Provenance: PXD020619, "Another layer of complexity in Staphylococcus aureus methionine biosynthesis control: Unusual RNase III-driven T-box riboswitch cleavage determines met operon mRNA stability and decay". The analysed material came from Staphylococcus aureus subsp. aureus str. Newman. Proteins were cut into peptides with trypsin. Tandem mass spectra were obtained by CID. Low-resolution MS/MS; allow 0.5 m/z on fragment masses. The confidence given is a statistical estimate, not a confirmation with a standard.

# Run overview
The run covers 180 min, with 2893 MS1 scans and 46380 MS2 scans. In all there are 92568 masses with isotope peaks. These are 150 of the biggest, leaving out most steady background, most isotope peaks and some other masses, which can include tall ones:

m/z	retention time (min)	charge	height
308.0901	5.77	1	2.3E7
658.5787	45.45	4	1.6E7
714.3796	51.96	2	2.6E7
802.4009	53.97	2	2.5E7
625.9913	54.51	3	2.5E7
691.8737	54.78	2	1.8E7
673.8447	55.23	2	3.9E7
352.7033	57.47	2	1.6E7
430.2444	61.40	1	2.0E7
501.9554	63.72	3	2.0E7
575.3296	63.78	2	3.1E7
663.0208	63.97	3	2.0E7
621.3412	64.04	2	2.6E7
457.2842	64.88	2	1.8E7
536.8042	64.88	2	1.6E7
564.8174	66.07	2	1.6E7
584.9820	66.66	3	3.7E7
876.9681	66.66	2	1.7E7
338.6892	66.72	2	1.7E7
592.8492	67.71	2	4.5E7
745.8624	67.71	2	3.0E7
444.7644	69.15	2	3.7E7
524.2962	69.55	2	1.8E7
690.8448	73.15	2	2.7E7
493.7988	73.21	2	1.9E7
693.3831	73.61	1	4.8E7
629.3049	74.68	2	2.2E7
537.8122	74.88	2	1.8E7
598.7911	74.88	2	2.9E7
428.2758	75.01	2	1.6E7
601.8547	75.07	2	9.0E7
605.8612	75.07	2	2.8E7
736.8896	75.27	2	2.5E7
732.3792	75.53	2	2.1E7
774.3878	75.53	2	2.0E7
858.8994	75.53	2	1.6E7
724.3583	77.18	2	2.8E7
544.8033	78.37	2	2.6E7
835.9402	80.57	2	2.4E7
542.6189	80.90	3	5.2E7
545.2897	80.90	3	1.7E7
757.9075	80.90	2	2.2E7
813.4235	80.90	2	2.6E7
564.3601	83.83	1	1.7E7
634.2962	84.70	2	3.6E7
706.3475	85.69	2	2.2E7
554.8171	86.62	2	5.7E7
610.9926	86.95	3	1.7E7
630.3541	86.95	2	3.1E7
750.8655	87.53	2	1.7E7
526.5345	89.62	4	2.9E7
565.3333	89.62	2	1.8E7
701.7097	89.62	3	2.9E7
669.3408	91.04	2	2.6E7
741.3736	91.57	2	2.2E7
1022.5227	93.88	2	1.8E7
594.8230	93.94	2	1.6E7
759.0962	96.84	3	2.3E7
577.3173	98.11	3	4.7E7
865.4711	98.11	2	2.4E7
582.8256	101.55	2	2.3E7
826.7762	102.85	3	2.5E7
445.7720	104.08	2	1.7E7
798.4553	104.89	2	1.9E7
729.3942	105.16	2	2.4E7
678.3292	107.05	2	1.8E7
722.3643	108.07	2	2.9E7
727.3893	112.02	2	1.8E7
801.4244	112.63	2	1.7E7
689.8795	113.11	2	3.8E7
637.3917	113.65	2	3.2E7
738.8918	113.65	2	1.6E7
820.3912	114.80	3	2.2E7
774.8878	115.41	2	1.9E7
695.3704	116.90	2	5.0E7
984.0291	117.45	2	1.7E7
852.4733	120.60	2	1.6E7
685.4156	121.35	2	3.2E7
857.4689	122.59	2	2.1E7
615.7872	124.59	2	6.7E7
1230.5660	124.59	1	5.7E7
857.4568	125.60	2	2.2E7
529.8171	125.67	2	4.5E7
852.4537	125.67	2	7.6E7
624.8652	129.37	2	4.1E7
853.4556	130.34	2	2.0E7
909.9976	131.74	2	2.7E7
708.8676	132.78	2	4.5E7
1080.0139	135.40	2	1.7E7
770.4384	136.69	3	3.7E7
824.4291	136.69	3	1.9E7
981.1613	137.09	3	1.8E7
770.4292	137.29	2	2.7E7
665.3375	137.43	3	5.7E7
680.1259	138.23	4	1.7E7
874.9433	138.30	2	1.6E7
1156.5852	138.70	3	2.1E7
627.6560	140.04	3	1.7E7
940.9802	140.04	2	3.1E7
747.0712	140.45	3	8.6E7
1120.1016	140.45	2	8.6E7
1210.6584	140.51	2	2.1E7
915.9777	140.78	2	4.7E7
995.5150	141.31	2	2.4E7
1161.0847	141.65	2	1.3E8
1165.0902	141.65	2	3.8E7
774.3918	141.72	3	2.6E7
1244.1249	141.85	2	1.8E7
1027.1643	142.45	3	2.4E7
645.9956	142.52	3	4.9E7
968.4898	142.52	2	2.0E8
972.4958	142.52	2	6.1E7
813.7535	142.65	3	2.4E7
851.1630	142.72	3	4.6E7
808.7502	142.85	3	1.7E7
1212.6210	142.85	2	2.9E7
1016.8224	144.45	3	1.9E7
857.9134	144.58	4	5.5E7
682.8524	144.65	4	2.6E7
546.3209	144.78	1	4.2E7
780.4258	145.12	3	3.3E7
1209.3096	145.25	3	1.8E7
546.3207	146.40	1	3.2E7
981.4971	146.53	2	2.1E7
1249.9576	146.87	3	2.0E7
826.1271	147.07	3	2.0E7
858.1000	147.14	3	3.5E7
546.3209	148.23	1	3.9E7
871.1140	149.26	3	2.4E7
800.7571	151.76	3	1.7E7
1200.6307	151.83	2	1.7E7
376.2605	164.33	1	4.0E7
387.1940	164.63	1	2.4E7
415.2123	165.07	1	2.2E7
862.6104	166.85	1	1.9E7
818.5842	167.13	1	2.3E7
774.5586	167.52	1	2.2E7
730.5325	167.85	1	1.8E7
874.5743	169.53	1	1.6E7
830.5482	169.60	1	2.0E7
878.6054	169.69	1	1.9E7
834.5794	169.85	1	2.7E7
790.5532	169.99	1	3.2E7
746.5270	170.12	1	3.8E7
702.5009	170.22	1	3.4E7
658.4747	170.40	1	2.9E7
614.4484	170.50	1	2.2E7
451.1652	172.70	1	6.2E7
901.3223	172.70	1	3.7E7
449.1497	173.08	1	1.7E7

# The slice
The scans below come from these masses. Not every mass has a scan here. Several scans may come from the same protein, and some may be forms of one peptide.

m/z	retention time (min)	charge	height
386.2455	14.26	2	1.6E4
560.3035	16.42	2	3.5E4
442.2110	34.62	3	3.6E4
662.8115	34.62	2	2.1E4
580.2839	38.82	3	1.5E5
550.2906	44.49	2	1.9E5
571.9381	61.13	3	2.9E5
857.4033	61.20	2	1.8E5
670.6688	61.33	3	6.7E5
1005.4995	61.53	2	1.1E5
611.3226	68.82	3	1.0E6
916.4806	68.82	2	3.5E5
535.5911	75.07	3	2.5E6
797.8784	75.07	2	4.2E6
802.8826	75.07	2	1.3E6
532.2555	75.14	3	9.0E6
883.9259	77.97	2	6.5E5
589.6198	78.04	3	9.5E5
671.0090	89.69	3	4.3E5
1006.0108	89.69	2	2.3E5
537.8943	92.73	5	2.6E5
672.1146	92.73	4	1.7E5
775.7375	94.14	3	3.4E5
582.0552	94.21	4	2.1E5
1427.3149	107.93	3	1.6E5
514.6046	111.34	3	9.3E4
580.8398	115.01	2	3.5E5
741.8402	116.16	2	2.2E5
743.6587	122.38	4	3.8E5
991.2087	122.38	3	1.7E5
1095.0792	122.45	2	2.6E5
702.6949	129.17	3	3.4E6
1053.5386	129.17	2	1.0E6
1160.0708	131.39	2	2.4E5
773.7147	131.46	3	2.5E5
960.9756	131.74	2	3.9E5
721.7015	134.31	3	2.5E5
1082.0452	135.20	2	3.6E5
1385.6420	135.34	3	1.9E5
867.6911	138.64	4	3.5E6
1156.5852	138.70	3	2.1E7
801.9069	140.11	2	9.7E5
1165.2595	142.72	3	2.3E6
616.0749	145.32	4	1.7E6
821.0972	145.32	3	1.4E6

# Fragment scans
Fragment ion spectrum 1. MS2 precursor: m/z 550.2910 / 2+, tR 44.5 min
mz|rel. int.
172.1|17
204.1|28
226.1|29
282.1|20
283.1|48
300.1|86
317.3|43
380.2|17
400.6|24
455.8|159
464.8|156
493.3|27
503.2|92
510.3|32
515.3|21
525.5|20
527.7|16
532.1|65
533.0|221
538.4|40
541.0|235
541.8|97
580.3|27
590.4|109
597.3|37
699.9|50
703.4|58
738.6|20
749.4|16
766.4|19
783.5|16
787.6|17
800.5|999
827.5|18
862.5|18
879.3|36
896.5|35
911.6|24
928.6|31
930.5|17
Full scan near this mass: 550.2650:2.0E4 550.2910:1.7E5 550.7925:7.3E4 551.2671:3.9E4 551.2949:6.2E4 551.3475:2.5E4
Peak annotations: 800.5 y8; 541.0 p-H2O++; 455.8 y9-H2O++; 464.8 y9++; 590.4 y6; 503.2 y5; 300.1 b3; 703.4 y7; 283.1 b3-NH3; 317.3 y3; 597.3 b6; 896.5 b9; 510.3 b5; 928.6 y9; 204.1 y2; 580.3 b6-NH3; 493.3 b5-NH3; 911.6 y9-NH3; 766.4 b8-NH3; 172.1 b2
Call: GNQPLSGELGK (confidence 99%)
From: Glutamyl-aminopeptidase (NWMN_1638, A0A0H3KH34)

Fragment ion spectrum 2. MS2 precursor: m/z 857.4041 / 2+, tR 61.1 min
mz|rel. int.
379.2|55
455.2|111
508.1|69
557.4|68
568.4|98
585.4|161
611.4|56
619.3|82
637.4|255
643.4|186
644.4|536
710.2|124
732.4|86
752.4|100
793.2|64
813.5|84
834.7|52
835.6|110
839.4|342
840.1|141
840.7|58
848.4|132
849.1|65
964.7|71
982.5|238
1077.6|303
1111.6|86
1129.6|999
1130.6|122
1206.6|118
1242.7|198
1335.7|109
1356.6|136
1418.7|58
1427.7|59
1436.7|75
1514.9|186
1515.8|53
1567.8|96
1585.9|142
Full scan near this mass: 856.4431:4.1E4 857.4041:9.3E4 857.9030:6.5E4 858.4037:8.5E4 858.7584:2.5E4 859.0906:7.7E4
Peak annotations: 1129.6 y9; 1077.6 b10; 637.4 y5; 982.5 y8; 1242.7 y10; 1514.9 y13; 585.4 b6; 1585.9 y14; 1356.6 y11; 848.4 p-H2O++; 1130.6 y9 13C; 1206.6 b11; 455.2 b5-NH3; 1335.7 b12; 752.4 y6; 568.4 b6-NH3; 1567.8 b14; 1111.6 y9-H2O; 732.4 b7; 619.3 y5-H2O; 1436.7 b13; 964.7 y8-H2O; 508.1 y4; 557.4 a6; 1427.7 y12; 1418.7 b13-H2O; 379.2 y3; 1515.8 y13 13C
Call: KASANIFETDEETMK (confidence 99%)
From: Hit-family protein involved in cell-cycle regulation (NWMN_1729, A0A0H3K8Y9)

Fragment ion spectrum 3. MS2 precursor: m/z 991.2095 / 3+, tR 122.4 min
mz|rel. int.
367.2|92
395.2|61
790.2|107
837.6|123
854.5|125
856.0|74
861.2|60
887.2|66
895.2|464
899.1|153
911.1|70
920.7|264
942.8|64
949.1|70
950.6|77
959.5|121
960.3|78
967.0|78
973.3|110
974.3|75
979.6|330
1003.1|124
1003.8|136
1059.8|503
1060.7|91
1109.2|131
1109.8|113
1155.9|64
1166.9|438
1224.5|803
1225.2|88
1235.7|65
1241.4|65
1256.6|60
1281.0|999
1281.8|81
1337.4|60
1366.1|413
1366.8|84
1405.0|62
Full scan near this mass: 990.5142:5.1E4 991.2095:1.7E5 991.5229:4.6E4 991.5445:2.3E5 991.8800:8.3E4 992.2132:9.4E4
Peak annotations: 1281.0 y24++; 1224.5 y23++; 1059.8 y20++; 895.2 y17++; 1166.9 y22++; 1366.1 y26++; 1109.2 y21++; 854.5 b8; 1003.1 y19++; 959.5 y18++; 790.2 y15++ or b16++; 911.1 y26+++; 395.2 b4-NH3; 1337.4 y25++; 1256.6 y11
Call: QLGIIDDVISEPLGGAHKDIEQQALAIK (confidence 90%)
From: Acetyl-coenzyme A carboxylase carboxyl transferase subunit alpha (accA, A6QHN4)

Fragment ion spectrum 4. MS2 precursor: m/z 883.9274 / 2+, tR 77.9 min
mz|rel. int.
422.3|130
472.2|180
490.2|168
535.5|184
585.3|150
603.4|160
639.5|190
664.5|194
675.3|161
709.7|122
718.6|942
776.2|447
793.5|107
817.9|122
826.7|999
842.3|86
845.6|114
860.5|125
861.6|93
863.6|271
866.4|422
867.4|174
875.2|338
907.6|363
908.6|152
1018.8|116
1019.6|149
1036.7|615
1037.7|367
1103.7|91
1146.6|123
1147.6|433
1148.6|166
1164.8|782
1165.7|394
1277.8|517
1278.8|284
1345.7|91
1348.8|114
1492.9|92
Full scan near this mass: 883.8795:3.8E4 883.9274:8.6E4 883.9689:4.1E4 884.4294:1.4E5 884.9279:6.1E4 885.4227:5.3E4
Peak annotations: 826.7 y14++; 718.6 y12++; 1164.8 y9; 1036.7 y8; 1277.8 y10; 776.2 y13++; 1147.6 y9-NH3; 1165.7 y9 13C; 1037.7 y8 13C; 907.6 y7; 875.2 p-H2O++; 1278.8 y10 13C; 664.5 y5; 639.5 y10++; 535.5 y4; 472.2 b5-H2O; 490.2 b5; 1148.6 y9-NH3 13C; 675.3 y11++; 603.4 b6; 908.6 y7 13C; 585.3 b6-H2O; 1019.6 y8-NH3; 422.3 y3; 860.5 b8; 1146.6 y9-H2O; 1348.8 y11; 793.5 y6; 1492.9 b13; 1103.7 b10; 1345.7 b12
Call: DTDSALQENEELFKK (confidence 99%)
From: Iron-sulfur cluster assembly SufBD family protein SAV0846 (SAV0846, Q99VF9)

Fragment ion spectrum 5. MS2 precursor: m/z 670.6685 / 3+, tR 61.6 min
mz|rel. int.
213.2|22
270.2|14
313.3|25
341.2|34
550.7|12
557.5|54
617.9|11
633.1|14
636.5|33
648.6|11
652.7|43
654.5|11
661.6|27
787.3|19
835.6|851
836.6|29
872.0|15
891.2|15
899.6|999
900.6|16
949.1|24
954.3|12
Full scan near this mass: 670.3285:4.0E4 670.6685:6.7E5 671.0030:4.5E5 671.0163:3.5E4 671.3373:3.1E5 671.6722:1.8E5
Peak annotations: 899.6 y18++; 835.6 y16++; 557.5 y16+++; 341.2 b4; 313.3 a4; 949.1 y19++; 213.2 b2; 270.2 b3
Call: LVGAPPGYVGHDDGGQLTEK (confidence 90%)
From: ATP-dependent Clp protease ATP-binding subunit ClpC (clpC, Q99W78)

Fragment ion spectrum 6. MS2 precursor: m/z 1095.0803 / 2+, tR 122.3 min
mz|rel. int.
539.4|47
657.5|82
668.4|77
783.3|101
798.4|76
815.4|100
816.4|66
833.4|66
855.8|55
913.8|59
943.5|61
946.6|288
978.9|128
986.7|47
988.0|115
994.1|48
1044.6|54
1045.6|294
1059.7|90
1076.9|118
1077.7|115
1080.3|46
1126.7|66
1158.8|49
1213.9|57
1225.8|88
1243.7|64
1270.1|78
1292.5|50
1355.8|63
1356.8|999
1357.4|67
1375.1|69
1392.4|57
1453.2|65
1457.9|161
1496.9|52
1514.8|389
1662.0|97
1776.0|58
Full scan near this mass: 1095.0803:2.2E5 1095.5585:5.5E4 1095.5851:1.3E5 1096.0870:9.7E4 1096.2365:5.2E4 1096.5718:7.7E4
Peak annotations: 1356.8 y11; 1514.8 y13; 1045.6 y8; 946.6 y7; 1457.9 y12; 988.0 y17++; 783.3 y6; 815.4 b8-H2O; 1662.0 y14; 1225.8 b12-H2O; 657.5 b6-H2O; 668.4 y5; 1126.7 b11-H2O; 833.4 b8; 1243.7 b12; 943.5 y16-H2O++; 1776.0 y15; 1044.6 y18++; 1496.9 y13-H2O; 1158.8 y9; 539.4 y4
Call: TIAQNFGTPTIVYDELQIR(+10.01) (confidence 99%)
From: Diaminopimelate decarboxylase (lysA, A0A0H3KCP4)

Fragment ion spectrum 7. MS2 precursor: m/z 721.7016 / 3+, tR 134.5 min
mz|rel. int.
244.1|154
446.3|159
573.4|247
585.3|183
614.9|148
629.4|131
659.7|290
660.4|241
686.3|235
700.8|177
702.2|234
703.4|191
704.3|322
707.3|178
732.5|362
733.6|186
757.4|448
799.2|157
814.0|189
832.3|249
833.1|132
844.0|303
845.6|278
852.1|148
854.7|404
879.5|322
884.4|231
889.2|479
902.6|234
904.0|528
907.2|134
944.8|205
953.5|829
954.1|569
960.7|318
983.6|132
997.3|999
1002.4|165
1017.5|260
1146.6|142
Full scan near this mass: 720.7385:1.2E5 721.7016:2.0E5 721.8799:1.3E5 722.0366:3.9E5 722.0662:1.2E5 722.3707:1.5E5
Peak annotations: 997.3 y17++; 953.5 y16++; 904.0 b15++; 889.2 y15++; 757.4 b6; 854.7 b14++; 732.5 y6; 704.3 y12++; 960.7 b16++; 659.7 b11++; 845.6 y7; 1017.5 b8 or y9; 832.3 y14++; 902.6 y8; 733.6 y6 13C; 585.3 y5; 707.3 b12-H2O++; 244.1 y2; 1146.6 y10 or b9; 629.4 b5
Call: (+57.02)-ISEIEKMEEDGLFEVLPK (confidence 85%)
From: Small ribosomal subunit protein uS2 (rpsB, A6QGF6)

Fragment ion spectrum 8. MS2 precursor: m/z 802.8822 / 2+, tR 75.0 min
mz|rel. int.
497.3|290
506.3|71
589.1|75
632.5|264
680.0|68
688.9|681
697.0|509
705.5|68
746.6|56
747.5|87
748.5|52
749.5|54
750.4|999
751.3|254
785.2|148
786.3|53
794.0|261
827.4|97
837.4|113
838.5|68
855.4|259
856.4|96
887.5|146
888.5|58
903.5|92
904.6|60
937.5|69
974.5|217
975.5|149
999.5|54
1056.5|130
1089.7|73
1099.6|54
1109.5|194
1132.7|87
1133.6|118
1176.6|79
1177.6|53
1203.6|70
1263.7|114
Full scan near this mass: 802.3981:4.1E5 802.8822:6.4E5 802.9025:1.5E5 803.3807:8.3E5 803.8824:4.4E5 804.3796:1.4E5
Peak annotations: 750.4 y6; 688.9 y12++; 632.5 y11++; 794.0 p-H2O++; 855.4 b8; 751.3 y6 13C; 974.5 y8; 975.5 y8 13C; 887.5 y7; 1263.7 y11; 837.4 b8-H2O; 827.4 a8; 856.4 b8 13C; 1176.6 y10; 506.3 y4; 680.0 y12-H2O++; 838.5 b8-H2O 13C; 888.5 y7 13C; 746.6 y13++; 1099.6 b10; 1177.6 y10 13C
Call: LDISSDSHPFYTGR(+10.01) (confidence 99%)
From: Large ribosomal subunit protein bL31B (rpmE2, A6QIW4)

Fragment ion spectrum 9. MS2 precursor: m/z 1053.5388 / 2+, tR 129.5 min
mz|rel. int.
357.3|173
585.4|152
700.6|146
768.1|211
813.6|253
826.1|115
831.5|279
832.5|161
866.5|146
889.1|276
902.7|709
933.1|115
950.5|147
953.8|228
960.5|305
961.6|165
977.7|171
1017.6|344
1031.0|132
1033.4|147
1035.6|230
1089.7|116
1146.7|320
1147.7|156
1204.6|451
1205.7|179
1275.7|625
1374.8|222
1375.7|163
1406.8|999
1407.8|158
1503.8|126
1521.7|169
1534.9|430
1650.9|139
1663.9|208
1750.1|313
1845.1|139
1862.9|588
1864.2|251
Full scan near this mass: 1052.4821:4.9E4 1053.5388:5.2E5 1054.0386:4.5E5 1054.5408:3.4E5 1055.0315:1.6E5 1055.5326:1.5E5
Against scan 7, this peptide measures about 57.02 Da lighter. Shared peaks include scan 7's y5, y8, y15++ and y16++. Shifted by that mass, divided by the ion's charge: scan 7's b6 to 700.6, b14++ to 826.1.
Peak annotations: 1406.8 y12; 902.7 y8; 1275.7 y11; 1862.9 b16; 1204.6 b10; 1534.9 y13; 1017.6 y9; 1146.7 y10; 1750.1 b15; 960.5 b8; 831.5 b7; 889.1 y15++; 813.6 b7-H2O; 953.8 y16++; 1374.8 b12; 768.1 y13++; 1663.9 y14; 1205.7 b10 13C; 357.3 y3; 1521.7 b13; 961.6 b8 13C; 1375.7 b12 13C; 832.5 b7 13C; 1407.8 y12 13C; 1147.7 y10 13C; 585.4 y5; 700.6 b6; 1650.9 b14; 1845.1 b16-H2O; 1503.8 b13-H2O; 1089.7 b9; 826.1 b14++
Call: ISEIEKMEEDGLFEVLPK (confidence 99%)
From: Small ribosomal subunit protein uS2 (rpsB, A6QGF6)

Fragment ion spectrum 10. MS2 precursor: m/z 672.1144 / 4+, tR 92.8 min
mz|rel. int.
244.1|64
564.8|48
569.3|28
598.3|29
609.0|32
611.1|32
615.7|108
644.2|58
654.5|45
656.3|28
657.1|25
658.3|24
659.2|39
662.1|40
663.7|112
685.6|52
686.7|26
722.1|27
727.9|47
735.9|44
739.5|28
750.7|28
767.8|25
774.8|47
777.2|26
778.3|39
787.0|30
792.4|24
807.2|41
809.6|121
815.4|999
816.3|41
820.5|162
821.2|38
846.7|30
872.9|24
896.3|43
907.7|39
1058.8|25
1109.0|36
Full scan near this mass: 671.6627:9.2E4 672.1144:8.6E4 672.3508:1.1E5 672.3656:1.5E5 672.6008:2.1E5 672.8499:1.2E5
Peak annotations: 820.5 b8-NH3 or y23+++; 809.6 a8; 663.7 y19-H2O+++; 685.6 y7; 807.2 b15++; 609.0 b11++; 722.1 b13++; 686.7 y7 13C
Call: LNHSNIGTEHLLLGLMKEPEGIAAK (confidence 90%)
From: ATP-dependent Clp protease ATP-binding subunit ClpC (clpC, Q99W78)

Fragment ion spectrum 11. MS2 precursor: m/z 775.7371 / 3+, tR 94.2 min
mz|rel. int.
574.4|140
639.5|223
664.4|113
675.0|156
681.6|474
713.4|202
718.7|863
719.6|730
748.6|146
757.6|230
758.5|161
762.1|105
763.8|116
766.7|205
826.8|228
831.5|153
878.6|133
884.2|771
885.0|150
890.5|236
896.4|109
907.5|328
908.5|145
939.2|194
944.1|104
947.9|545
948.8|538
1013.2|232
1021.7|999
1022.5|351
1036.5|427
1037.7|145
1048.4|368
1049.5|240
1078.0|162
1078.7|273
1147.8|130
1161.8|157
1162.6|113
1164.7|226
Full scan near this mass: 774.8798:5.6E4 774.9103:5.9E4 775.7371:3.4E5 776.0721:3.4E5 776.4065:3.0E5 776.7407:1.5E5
Against scan 4, the neutral mass is about 558.35 Da heavier. Shared peaks include that scan's y5, y7, y8, y9, y10++, y11++, y12++ and y14++. Moved by the same mass: scan 4's b6 to 1161.8 (b11 here).
Peak annotations: 1021.7 y17++; 718.7 y12++; 884.2 y15++; 947.9 y16++; 681.6 y17+++; 1036.5 y8; 907.5 y7; 890.5 b8; 826.8 y14++; 1164.7 y9; 639.5 y10++; 1078.0 y18++; 1161.8 b11; 675.0 y11++; 831.5 b15++; 908.5 y7 13C; 1037.7 y8 13C; 664.4 y5; 1162.6 b11 13C
Call: GIIFKDTDSALQENEELFKK (confidence 99%)
From: Iron-sulfur cluster assembly SufBD family protein SAV0846 (SAV0846, Q99VF9)

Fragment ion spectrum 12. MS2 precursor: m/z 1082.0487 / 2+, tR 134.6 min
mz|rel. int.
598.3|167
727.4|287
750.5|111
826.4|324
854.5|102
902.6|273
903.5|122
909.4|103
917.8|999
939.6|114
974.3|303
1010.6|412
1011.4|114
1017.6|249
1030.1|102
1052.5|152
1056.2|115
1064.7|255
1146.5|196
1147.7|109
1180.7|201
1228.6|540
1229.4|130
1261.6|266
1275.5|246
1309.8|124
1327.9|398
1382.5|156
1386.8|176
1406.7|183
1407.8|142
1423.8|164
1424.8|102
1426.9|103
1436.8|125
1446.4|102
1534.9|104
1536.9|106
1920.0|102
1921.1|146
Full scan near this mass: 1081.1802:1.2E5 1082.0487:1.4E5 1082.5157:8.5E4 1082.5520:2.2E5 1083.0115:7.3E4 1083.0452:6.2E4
Peak annotations: 902.6 y8; 1261.6 b10; 1017.6 y9 or b8; 1275.5 y11; 1146.5 b9 or y10; 1406.7 y12; 1921.1 b16 13C; 1407.8 y12 13C; 903.5 y8 13C; 1534.9 y13; 1920.0 b16; 854.5 b14++
Call: (+57.02)-ISEIEKMEEDGLFEVLPK (confidence 30%) / ISEIE(+57.02)KMEEDGLFEVLPK (confidence 20%) / ISEIEK(+57.02)MEEDGLFEVLPK (confidence 5%)
From: Small ribosomal subunit protein uS2 (rpsB, A6QGF6), if the peptide is right

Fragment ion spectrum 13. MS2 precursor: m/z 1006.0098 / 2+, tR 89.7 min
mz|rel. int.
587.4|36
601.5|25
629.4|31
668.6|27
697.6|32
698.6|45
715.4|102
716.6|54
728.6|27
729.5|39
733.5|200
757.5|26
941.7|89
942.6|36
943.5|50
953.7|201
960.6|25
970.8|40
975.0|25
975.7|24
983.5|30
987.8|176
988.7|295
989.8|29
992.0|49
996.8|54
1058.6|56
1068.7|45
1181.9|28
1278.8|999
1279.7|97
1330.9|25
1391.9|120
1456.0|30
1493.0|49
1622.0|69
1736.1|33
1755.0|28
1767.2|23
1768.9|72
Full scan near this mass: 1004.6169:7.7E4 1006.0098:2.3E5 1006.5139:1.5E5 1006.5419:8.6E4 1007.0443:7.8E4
Peak annotations: 1278.8 y11; 953.7 y8; 733.5 b6; 1391.9 y12; 715.4 b6-H2O; 1279.7 y11 13C; 1768.9 y15; 1622.0 y14; 1058.6 b9; 943.5 b8; 1493.0 y13; 1068.7 y9; 1736.1 b15; 1181.9 y10; 1330.9 b12
Call: NKFETLPIDSANYIETR (confidence 99%)
From: Purine nucleoside phosphorylase YlmD (ylmD, Q9ZHA4) (or a close relative)

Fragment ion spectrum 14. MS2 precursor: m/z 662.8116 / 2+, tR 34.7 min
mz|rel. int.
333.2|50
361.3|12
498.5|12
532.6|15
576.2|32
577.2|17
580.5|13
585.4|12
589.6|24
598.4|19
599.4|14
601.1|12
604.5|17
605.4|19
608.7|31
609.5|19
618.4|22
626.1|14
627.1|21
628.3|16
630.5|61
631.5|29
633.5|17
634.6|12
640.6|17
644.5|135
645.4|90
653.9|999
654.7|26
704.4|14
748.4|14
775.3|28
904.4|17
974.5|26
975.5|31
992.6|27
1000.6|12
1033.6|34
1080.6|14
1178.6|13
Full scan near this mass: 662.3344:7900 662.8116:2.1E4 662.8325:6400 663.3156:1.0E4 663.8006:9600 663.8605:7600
Peak annotations: 653.9 p-H2O++; 333.2 y2; 1033.6 y8; 576.2 y4; 975.5 b8-NH3; 775.3 y6; 992.6 b8; 974.5 b8-H2O
Call: QYEEAKNEWK (confidence 99%)
From: ATP-dependent Clp protease ATP-binding subunit ClpC (clpC, Q99W78)

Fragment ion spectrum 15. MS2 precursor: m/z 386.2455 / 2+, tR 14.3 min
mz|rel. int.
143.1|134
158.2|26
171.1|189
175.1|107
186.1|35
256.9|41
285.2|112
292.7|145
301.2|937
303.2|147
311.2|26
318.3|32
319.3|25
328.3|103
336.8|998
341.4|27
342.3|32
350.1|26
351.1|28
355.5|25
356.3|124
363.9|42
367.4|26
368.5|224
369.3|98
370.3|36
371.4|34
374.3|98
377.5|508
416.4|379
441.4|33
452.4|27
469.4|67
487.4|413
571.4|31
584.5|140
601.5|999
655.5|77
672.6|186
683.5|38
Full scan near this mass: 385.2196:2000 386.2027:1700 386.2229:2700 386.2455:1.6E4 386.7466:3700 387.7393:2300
Peak annotations: 601.5 y5; 336.8 y6++; 301.2 y5++; 377.5 p-H2O++; 487.4 y4; 416.4 y3; 171.1 b2; 672.6 y6; 303.2 y2; 584.5 y5-NH3; 143.1 a2; 356.3 b4; 285.2 b3; 175.1 y1; 655.5 y6-NH3; 469.4 b5; 441.4 a5; 452.4 b5-NH3; 158.2 y1-NH3
Call: VANAIKR (confidence 99%)
From: Hit-family protein involved in cell-cycle regulation (NWMN_1729, A0A0H3K8Y9)

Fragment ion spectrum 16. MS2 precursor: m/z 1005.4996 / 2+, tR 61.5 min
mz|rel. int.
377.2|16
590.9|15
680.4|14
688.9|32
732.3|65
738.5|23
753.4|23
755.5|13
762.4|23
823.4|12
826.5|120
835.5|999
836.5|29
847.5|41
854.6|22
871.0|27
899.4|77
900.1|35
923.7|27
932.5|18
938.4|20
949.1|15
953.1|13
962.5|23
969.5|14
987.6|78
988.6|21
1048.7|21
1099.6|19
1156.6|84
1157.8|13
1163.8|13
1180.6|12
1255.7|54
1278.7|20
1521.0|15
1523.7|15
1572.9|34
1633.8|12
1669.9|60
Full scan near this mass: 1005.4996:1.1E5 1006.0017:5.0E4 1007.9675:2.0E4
Peak annotations: 835.5 y16++; 826.5 a9; 1156.6 y11; 899.4 y18++; 732.3 y7; 1669.9 y16; 1255.7 y12; 847.5 y8; 1572.9 y15; 871.0 y17++; 962.5 y9; 854.6 b9; 1048.7 b11; 1278.7 b13; 755.5 b8; 1157.8 y11 13C
Call: LVGAPPGYVGHDDGGQLTEK (confidence 99%)
From: ATP-dependent Clp protease ATP-binding subunit ClpC (clpC, Q99W78)

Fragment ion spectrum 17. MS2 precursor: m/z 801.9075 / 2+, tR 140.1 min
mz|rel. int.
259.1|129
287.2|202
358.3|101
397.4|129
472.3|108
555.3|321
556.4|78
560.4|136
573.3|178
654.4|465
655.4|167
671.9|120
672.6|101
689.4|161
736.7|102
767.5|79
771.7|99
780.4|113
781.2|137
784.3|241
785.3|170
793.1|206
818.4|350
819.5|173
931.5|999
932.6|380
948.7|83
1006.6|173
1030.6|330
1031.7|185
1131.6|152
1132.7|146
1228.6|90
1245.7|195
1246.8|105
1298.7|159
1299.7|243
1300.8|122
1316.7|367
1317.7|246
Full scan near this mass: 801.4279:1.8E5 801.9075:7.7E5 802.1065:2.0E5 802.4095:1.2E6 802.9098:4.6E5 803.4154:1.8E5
Peak annotations: 931.5 y7; 654.4 b6-H2O; 932.6 y7 13C; 1316.7 y11; 818.4 y6; 1030.6 y8; 555.3 b5-H2O; 1317.7 y11 13C; 1299.7 y11-NH3; 793.1 p-H2O++; 287.2 b2; 1245.7 y10; 1031.7 y8 13C; 573.3 b5; 819.5 y6 13C; 689.4 y5; 1298.7 y11-H2O; 1131.6 y9; 560.4 y4; 259.1 a2; 397.4 y3; 1300.8 y11-NH3 13C; 472.3 b4; 1246.8 y10 13C; 358.3 b3; 672.6 b6; 1228.6 y10-NH3; 767.5 b7-H2O
Call: (+26.02)-LFANTVIEEYSYK (confidence 70%)
From: Phosphoribosylformylglycinamidine synthase subunit PurS (purS, A0A0H3JUS1), if the peptide is right

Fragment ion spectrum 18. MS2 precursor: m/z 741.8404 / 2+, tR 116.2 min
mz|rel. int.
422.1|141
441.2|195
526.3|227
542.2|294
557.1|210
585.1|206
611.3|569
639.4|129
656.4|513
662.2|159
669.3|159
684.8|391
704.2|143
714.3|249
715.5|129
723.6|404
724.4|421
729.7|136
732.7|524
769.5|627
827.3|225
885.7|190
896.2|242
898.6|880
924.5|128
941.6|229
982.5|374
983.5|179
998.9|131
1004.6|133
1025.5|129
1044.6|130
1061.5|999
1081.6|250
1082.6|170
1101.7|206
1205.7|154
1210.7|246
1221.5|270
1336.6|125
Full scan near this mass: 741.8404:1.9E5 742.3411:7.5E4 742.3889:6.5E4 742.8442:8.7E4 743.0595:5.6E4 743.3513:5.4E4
Peak annotations: 1061.5 y8; 898.6 y7; 769.5 y6; 611.3 y9++; 732.7 p-H2O++; 656.4 y5; 684.8 y10++; 542.2 y4; 1221.5 y9; 714.3 b6; 827.3 b7; 585.1 b5; 441.2 y3; 422.1 b4; 1044.6 y8-NH3; 639.4 y5-NH3; 1336.6 b11
Call: GGFC(+57.02)YELNTFFK (confidence 99%)
From: N-acetyltransferase family protein (NWMN_2596, A0A0H3KAT2)

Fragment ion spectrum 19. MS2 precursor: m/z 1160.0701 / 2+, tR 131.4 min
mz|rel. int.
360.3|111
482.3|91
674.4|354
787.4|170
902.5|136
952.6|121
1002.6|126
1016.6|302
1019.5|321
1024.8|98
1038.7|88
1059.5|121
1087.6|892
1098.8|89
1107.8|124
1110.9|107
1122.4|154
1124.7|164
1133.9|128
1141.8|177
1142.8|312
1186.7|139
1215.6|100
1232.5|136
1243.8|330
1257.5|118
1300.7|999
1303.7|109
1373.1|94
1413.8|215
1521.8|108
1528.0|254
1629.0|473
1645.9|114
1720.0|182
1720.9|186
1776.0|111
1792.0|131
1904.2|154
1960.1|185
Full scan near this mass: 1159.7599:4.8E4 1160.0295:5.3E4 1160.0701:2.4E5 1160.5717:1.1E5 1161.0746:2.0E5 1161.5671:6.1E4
Peak annotations: 1300.7 y12; 1087.6 y9; 1629.0 y15; 674.4 y5; 1243.8 y11; 1019.5 b9; 1016.6 y8; 1528.0 y14; 1413.8 y13; 1960.1 b18; 787.4 y6; 1904.2 y17; 1186.7 y10; 1232.5 b12; 902.5 y7; 1002.6 b9-NH3; 1059.5 b10-NH3; 952.6 y17++; 1645.9 b16; 1776.0 y16; 360.3 y3; 1303.7 b13; 1215.6 b12-NH3
Call: NGMIQFTNLGGVANDIWQGQR (confidence 99%)
From: Glutamyl-aminopeptidase (NWMN_1638, A0A0H3KH34)

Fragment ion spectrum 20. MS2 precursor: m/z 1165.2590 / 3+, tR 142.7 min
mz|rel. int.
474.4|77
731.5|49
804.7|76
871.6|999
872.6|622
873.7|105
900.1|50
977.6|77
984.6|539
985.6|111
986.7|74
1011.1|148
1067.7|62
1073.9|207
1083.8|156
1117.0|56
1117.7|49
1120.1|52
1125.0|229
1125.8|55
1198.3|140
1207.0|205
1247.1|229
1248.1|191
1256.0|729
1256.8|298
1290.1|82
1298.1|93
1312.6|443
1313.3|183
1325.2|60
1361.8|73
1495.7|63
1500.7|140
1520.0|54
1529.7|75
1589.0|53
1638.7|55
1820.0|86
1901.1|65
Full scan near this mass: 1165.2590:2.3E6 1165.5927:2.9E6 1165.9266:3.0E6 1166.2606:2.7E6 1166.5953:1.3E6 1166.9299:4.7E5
Peak annotations: 871.6 y8; 1256.0 b22++; 872.6 y8 13C; 984.6 y9; 1312.6 b23++; 1247.1 b22-H2O++ or b22-NH3++; 1125.0 b20++; 1073.9 b10; 1083.8 y10; 1500.7 y27++; 985.6 y9 13C; 1290.1 b12; 474.4 y4; 804.7 b7; 1361.8 y12
Call: (+26.02)-KLNIPIVGIVDTNC(+57.02)DPDEIDYVIPANDDAIR (confidence 30%)
From: Small ribosomal subunit protein uS2 (rpsB, A6QGF6), if the peptide is right

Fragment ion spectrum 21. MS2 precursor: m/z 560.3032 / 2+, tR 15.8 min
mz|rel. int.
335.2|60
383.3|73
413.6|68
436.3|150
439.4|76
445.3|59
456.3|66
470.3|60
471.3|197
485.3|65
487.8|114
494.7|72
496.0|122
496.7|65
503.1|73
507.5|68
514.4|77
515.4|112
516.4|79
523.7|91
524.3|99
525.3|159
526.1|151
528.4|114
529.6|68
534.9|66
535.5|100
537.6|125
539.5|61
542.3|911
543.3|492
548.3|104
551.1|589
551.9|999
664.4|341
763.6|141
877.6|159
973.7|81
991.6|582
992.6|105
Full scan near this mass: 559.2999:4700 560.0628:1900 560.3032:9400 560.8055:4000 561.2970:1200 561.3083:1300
Peak annotations: 551.1 p-H2O++; 991.6 y9; 664.4 y6; 877.6 y8; 436.3 y4; 763.6 y7; 992.6 y9 13C; 535.5 y5; 973.7 b9; 456.3 b4; 335.2 y3
Call: KNNVEVTTSK (confidence 99%)
From: D-lactate dehydrogenase (ldhD, P72357)

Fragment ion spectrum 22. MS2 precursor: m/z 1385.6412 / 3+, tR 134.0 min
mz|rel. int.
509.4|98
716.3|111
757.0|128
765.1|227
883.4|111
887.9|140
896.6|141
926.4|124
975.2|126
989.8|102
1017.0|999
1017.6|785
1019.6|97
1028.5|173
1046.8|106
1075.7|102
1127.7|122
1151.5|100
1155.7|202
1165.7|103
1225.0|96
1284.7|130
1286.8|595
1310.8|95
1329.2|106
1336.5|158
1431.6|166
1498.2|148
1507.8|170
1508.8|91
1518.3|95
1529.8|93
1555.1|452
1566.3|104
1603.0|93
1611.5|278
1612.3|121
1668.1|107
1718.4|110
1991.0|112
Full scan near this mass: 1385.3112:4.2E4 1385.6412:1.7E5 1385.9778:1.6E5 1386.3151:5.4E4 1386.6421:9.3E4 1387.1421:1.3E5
Peak annotations: 1017.0 y17++; 1555.1 y27++; 1611.5 y28++; 1028.5 b9-H2O; 1431.6 y25-H2O++; 1498.2 y26++; 926.4 y8; 716.3 y18+++ or y12++; 1718.4 y30++; 1668.1 y29++; 1151.5 y10-H2O; 1225.0 y21++; 1529.8 y13
Call: SNIEC(+57.02)DTLILDNESTSDTIPYNEVFNDQISLEHEAK via the M+1 peak (confidence 90%)
From: Iron-sulfur cluster assembly SufBD family protein SAV0846 (SAV0846, Q99VF9)

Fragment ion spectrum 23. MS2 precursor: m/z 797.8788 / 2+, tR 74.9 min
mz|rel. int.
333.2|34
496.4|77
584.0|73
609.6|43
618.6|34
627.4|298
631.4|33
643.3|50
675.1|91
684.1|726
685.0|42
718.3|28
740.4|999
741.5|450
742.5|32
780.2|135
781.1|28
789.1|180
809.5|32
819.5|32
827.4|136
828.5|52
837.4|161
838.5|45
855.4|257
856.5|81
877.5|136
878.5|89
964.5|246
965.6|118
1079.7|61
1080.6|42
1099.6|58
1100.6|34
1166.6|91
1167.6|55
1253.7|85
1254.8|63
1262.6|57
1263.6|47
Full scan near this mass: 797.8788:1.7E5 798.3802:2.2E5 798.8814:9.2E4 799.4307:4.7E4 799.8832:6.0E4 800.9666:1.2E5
Relative to scan 8, this peptide measures about 10.01 Da lighter. Shared peaks include that scan's b8 and b10. Moved by the same mass: that scan's y4 to 496.4, y6 to 740.4, y7 to 877.5, y8 to 964.5, y10 to 1166.6.
Peak annotations: 740.4 y6; 684.1 y12++; 741.5 y6 13C; 627.4 y11++; 855.4 b8; 964.5 y8; 789.1 p-H2O++; 837.4 b8-H2O; 877.5 y7; 827.4 a8; 965.6 y8 13C; 675.1 y12-H2O++; 1166.6 y10; 878.5 y7 13C; 1253.7 y11; 856.5 b8 13C; 496.4 y4; 584.0 y10++; 1254.8 y11 13C; 1079.7 y9; 1099.6 b10; 1262.6 b11; 1167.6 y10 13C; 643.3 y5; 1263.6 b11 13C; 838.5 b8-H2O 13C; 1080.6 y9 13C; 1100.6 b10 13C; 333.2 y3; 631.4 b6; 718.3 b7
Call: LDISSDSHPFYTGR (confidence 99%)
From: Large ribosomal subunit protein bL31B (rpmE2, A6QIW4)

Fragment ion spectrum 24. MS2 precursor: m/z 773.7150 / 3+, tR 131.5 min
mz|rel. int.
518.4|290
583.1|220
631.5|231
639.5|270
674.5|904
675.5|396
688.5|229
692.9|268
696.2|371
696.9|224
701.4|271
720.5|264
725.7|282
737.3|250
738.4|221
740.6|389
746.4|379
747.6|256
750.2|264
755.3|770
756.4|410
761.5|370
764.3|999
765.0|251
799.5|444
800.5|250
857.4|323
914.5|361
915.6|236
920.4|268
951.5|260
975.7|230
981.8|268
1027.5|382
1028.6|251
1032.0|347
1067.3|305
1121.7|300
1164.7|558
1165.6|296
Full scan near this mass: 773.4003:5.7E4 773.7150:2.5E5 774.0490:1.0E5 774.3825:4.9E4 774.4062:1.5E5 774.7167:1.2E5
Peak annotations: 764.3 y14++; 674.5 y5; 675.5 y5 13C
Call: NGMIQFTNLGGVANDIWQGQR (confidence 60%)
From: Glutamyl-aminopeptidase (NWMN_1638, A0A0H3KH34), if the peptide is right

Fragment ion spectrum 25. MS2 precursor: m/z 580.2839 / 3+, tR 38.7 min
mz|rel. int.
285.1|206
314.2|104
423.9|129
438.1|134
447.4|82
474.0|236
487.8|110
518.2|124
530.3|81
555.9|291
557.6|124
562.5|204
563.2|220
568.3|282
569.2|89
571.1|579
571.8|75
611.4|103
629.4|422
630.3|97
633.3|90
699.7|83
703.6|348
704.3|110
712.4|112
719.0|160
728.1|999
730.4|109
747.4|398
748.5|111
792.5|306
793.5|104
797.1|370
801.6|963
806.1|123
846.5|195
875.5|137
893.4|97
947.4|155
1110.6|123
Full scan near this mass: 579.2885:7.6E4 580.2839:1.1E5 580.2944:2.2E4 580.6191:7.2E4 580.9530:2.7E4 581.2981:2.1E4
Peak annotations: 728.1 y13++; 801.6 y14++; 629.4 b6; 747.4 y6; 797.1 b14++; 792.5 b7 or y14-H2O++; 555.9 y9++; 285.1 b2; 846.5 y7; 719.0 y13-H2O++; 947.4 y8; 423.9 y7++; 518.2 y4; 1110.6 y9; 748.5 y6 13C; 730.4 y6-NH3 or b13-H2O++; 314.2 a3; 611.4 b11++ or b6-H2O; 630.3 b6 13C; 893.4 b8; 633.3 y5; 699.7 y12++; 447.4 b8++; 530.3 b5
Call: HFGSTVYTVNDKQDK (confidence 99%)
From: Uncharacterized protein (NWMN_2434, A0A0H3KAH3)

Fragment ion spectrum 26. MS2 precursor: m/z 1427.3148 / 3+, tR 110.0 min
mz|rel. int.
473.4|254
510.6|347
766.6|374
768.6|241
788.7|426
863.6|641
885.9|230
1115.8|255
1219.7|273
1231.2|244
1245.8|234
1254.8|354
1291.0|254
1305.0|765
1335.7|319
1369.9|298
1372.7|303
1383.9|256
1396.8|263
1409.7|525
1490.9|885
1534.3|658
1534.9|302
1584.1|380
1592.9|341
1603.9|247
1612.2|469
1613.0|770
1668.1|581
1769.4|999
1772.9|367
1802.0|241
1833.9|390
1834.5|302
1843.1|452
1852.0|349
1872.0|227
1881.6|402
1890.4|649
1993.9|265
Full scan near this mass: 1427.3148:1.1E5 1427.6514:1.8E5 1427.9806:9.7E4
Peak annotations: 1490.9 y26++; 1534.3 y27++; 1409.7 y12; 1612.2 y29++; 1843.1 b34-H2O++; 1881.6 y16; 1584.1 y28++; 1772.9 b17; 1254.8 y22++; 1852.0 b34++; 1335.7 b37+++; 1383.9 y38+++; 1245.8 y22-H2O++
Call: MADAILEGQQGVSDEEVAAEQNIDLDEKEKSEETEATEE (confidence 25%) / MADAILEGQQGVSNEEVAAEQN(+0.98)IDLDEKEKSEETEATEE (confidence 20%) / MADAILEGQQGVSNEEVAAEQ(+0.98)NIDLDEKEKSEETEATEE (confidence 5%)

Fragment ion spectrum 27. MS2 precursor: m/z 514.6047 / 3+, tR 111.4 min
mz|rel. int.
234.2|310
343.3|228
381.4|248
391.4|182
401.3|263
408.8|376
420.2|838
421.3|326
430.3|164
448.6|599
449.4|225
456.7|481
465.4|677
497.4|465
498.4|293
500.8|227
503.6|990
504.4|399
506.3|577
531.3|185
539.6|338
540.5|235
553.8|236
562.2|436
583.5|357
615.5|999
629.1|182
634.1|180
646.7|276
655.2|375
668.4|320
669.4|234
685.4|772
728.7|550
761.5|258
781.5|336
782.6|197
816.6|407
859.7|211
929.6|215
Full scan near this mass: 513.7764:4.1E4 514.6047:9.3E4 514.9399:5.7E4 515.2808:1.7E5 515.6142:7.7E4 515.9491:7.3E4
Peak annotations: 420.2 y4; 448.6 b7++; 562.2 b9++; 655.2 b11++; 781.5 b6; 421.3 y4 13C; 668.4 b5; 234.2 y2; 761.5 y7; 381.4 y7++; 782.6 b6 13C; 391.4 b6++
Call: (+26.02)-LYHDLLNQVADSK (confidence 30%)
From: Uncharacterized protein (NWMN_2434, A0A0H3KAH3), if the peptide is right

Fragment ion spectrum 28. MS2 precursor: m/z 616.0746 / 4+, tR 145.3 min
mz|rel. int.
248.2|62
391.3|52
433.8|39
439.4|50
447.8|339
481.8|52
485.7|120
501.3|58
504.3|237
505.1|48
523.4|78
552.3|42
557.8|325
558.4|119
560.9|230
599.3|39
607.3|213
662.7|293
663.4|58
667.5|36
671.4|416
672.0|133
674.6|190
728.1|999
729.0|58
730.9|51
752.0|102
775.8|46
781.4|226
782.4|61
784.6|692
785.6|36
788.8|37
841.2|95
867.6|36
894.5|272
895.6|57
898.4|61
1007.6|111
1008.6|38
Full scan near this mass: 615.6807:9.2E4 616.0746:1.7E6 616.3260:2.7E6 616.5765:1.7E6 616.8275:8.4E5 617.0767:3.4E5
Peak annotations: 728.1 y13++; 784.6 y14++; 671.4 y12++; 447.8 b8++; 557.8 y10++; 662.7 y12-H2O++ or y12-NH3++; 894.5 b8; 504.3 b9++; 560.9 b10++; 781.4 b7; 607.3 y11++; 674.6 b12++; 485.7 y13+++; 1007.6 b9; 752.0 y20+++; 841.2 y15++; 248.2 y2; 782.4 b7 13C; 501.3 y9++; 895.6 b8 13C; 391.3 b7++; 730.9 b13++; 1008.6 b9 13C; 788.8 b14++; 667.5 b6
Call: AHPDVFNILLQVLDDGHLTDTK (confidence 99%)
From: ATP-dependent Clp protease ATP-binding subunit ClpC (clpC, Q99W78)

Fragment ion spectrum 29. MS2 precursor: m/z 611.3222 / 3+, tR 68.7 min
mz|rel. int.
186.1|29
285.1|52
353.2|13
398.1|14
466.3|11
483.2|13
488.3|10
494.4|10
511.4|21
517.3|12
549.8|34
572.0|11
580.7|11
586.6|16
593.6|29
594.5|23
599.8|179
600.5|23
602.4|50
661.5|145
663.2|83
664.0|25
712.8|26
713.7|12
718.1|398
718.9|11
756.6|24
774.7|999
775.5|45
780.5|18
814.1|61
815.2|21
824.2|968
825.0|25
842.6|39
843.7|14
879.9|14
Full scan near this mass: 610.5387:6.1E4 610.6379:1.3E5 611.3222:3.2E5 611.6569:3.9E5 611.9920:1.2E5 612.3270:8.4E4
Peak annotations: 774.7 y13++; 824.2 y14++; 718.1 y12++; 661.5 y11++; 285.1 b3; 549.8 y14+++; 186.1 b2; 511.4 b5
Call: GQVLINNEKDLQEGFK (confidence 90%)
From: N5-carboxyaminoimidazole ribonucleotide synthase (purK, Q99V32)

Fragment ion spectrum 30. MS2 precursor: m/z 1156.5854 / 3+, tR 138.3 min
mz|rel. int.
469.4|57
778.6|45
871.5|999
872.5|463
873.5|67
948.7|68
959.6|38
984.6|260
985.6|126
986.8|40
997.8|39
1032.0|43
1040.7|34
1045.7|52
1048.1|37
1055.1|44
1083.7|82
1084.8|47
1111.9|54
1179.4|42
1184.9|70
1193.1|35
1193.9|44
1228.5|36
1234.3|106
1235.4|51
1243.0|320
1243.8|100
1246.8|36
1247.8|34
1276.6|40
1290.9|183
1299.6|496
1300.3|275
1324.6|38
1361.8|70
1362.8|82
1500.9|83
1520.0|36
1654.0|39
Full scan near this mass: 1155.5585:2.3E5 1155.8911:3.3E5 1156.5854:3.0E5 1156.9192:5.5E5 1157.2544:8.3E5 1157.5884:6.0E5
Peak annotations: 871.5 y8; 1299.6 b23++; 872.5 y8 13C; 1243.0 b22++; 984.6 y9; 985.6 y9 13C; 1083.7 y10; 1361.8 y12; 948.7 b9; 469.4 b4; 1111.9 b20++; 1084.8 y10 13C; 778.6 b7; 997.8 b18++; 1520.0 b14-H2O; 1193.1 b21++
Call: KLNIPIVGIVDTNC(+57.02)DPDEIDYVIPANDDAIR (confidence 90%)
From: Small ribosomal subunit protein uS2 (rpsB, A6QGF6)

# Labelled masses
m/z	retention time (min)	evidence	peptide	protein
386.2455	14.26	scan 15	VANAIKR	Hit-family protein involved in cell-cycle regulation (A0A0H3K8Y9)
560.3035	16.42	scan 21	KNNVEVTTSK	ldhD
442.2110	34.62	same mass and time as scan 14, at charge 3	QYEEAKNEWK	clpC
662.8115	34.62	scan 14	QYEEAKNEWK	clpC
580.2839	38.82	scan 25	HFGSTVYTVNDKQDK	Uncharacterized protein (A0A0H3KAH3)
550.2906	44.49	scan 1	GNQPLSGELGK	Glutamyl-aminopeptidase (A0A0H3KH34)
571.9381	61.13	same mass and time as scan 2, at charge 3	KASANIFETDEETMK	Hit-family protein involved in cell-cycle regulation (A0A0H3K8Y9)
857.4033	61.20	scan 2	KASANIFETDEETMK	Hit-family protein involved in cell-cycle regulation (A0A0H3K8Y9)
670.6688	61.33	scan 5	LVGAPPGYVGHDDGGQLTEK	clpC
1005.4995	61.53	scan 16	LVGAPPGYVGHDDGGQLTEK	clpC
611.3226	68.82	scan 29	GQVLINNEKDLQEGFK	purK
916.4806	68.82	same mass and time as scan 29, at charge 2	GQVLINNEKDLQEGFK	purK
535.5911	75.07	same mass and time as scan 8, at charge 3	LDISSDSHPFYTGR(+10.01)	rpmE2
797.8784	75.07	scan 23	LDISSDSHPFYTGR	rpmE2
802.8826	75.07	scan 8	LDISSDSHPFYTGR(+10.01)	rpmE2
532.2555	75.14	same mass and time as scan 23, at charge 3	LDISSDSHPFYTGR	rpmE2
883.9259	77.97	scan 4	DTDSALQENEELFKK	SAV0846
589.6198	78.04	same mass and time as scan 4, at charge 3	DTDSALQENEELFKK	SAV0846
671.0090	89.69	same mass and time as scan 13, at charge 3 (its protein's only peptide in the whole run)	NKFETLPIDSANYIETR	ylmD (or a close relative) (rests on one peptide)
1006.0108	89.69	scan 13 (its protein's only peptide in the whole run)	NKFETLPIDSANYIETR	ylmD (or a close relative) (rests on one peptide)
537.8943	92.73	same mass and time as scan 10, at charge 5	LNHSNIGTEHLLLGLMKEPEGIAAK	clpC
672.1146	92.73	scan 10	LNHSNIGTEHLLLGLMKEPEGIAAK	clpC
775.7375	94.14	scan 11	GIIFKDTDSALQENEELFKK	SAV0846
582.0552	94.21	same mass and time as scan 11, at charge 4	GIIFKDTDSALQENEELFKK	SAV0846
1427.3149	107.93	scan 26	MADAILEGQQGVSDEEVAAEQNIDLDEKEKSEETEATEE (only a guess)	-
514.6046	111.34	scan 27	(+26.02)-LYHDLLNQVADSK (only a guess)	Uncharacterized protein (A0A0H3KAH3), if the peptide is right
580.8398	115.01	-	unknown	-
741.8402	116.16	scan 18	GGFC(+57.02)YELNTFFK	N-acetyltransferase family protein (A0A0H3KAT2)
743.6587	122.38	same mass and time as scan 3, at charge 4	QLGIIDDVISEPLGGAHKDIEQQALAIK	accA
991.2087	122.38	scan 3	QLGIIDDVISEPLGGAHKDIEQQALAIK	accA
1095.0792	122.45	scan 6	TIAQNFGTPTIVYDELQIR(+10.01)	lysA
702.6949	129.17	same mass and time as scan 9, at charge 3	ISEIEKMEEDGLFEVLPK	rpsB
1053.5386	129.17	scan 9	ISEIEKMEEDGLFEVLPK	rpsB
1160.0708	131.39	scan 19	NGMIQFTNLGGVANDIWQGQR	Glutamyl-aminopeptidase (A0A0H3KH34)
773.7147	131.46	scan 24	NGMIQFTNLGGVANDIWQGQR (uncertain)	Glutamyl-aminopeptidase (A0A0H3KH34), if the peptide is right
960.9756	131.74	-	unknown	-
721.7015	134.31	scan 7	(+57.02)-ISEIEKMEEDGLFEVLPK	rpsB
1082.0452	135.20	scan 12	(+57.02)-ISEIEKMEEDGLFEVLPK (only a guess)	rpsB, if the peptide is right
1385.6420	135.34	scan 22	SNIEC(+57.02)DTLILDNESTSDTIPYNEVFNDQISLEHEAK via the M+1 peak	SAV0846
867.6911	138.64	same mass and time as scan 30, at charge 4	KLNIPIVGIVDTNC(+57.02)DPDEIDYVIPANDDAIR	rpsB
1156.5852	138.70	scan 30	KLNIPIVGIVDTNC(+57.02)DPDEIDYVIPANDDAIR	rpsB
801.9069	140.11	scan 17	(+26.02)-LFANTVIEEYSYK (uncertain)	purS, if the peptide is right
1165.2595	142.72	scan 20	(+26.02)-KLNIPIVGIVDTNC(+57.02)DPDEIDYVIPANDDAIR (only a guess)	rpsB, if the peptide is right
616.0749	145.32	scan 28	AHPDVFNILLQVLDDGHLTDTK	clpC
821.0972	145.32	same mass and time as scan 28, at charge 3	AHPDVFNILLQVLDDGHLTDTK	clpC

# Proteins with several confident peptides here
- Scans 1 and 19: 2 peptides of Glutamyl-aminopeptidase (NWMN_1638, A0A0H3KH34). These scans cover residues 84-104 and 246-256 of its 358 residues. Scan 24 may belong here too.
- Scans 2 and 15: 2 peptides of Hit-family protein involved in cell-cycle regulation (NWMN_1729, A0A0H3K8Y9). These scans cover residues 45-59 and 68-74 of its 140 residues.
- Scans 4, 11 and 22: 3 peptides of Iron-sulfur cluster assembly SufBD family protein SAV0846 (SAV0846, Q99VF9). These scans cover residues 140-159 and 371-406 of its 465 residues.
- Scans 5, 10, 14, 16 and 28: 4 peptides of ATP-dependent Clp protease ATP-binding subunit ClpC (clpC, Q99W78). These scans cover residues 24-48, 452-461, 586-605 and 622-643 of its 818 residues.
- Scans 7, 9 and 30: 2 peptides of Small ribosomal subunit protein uS2 (rpsB, A6QGF6). These scans cover residues 114-131 and 178-208 of its 255 residues. Scans 12 and 20 may belong here too.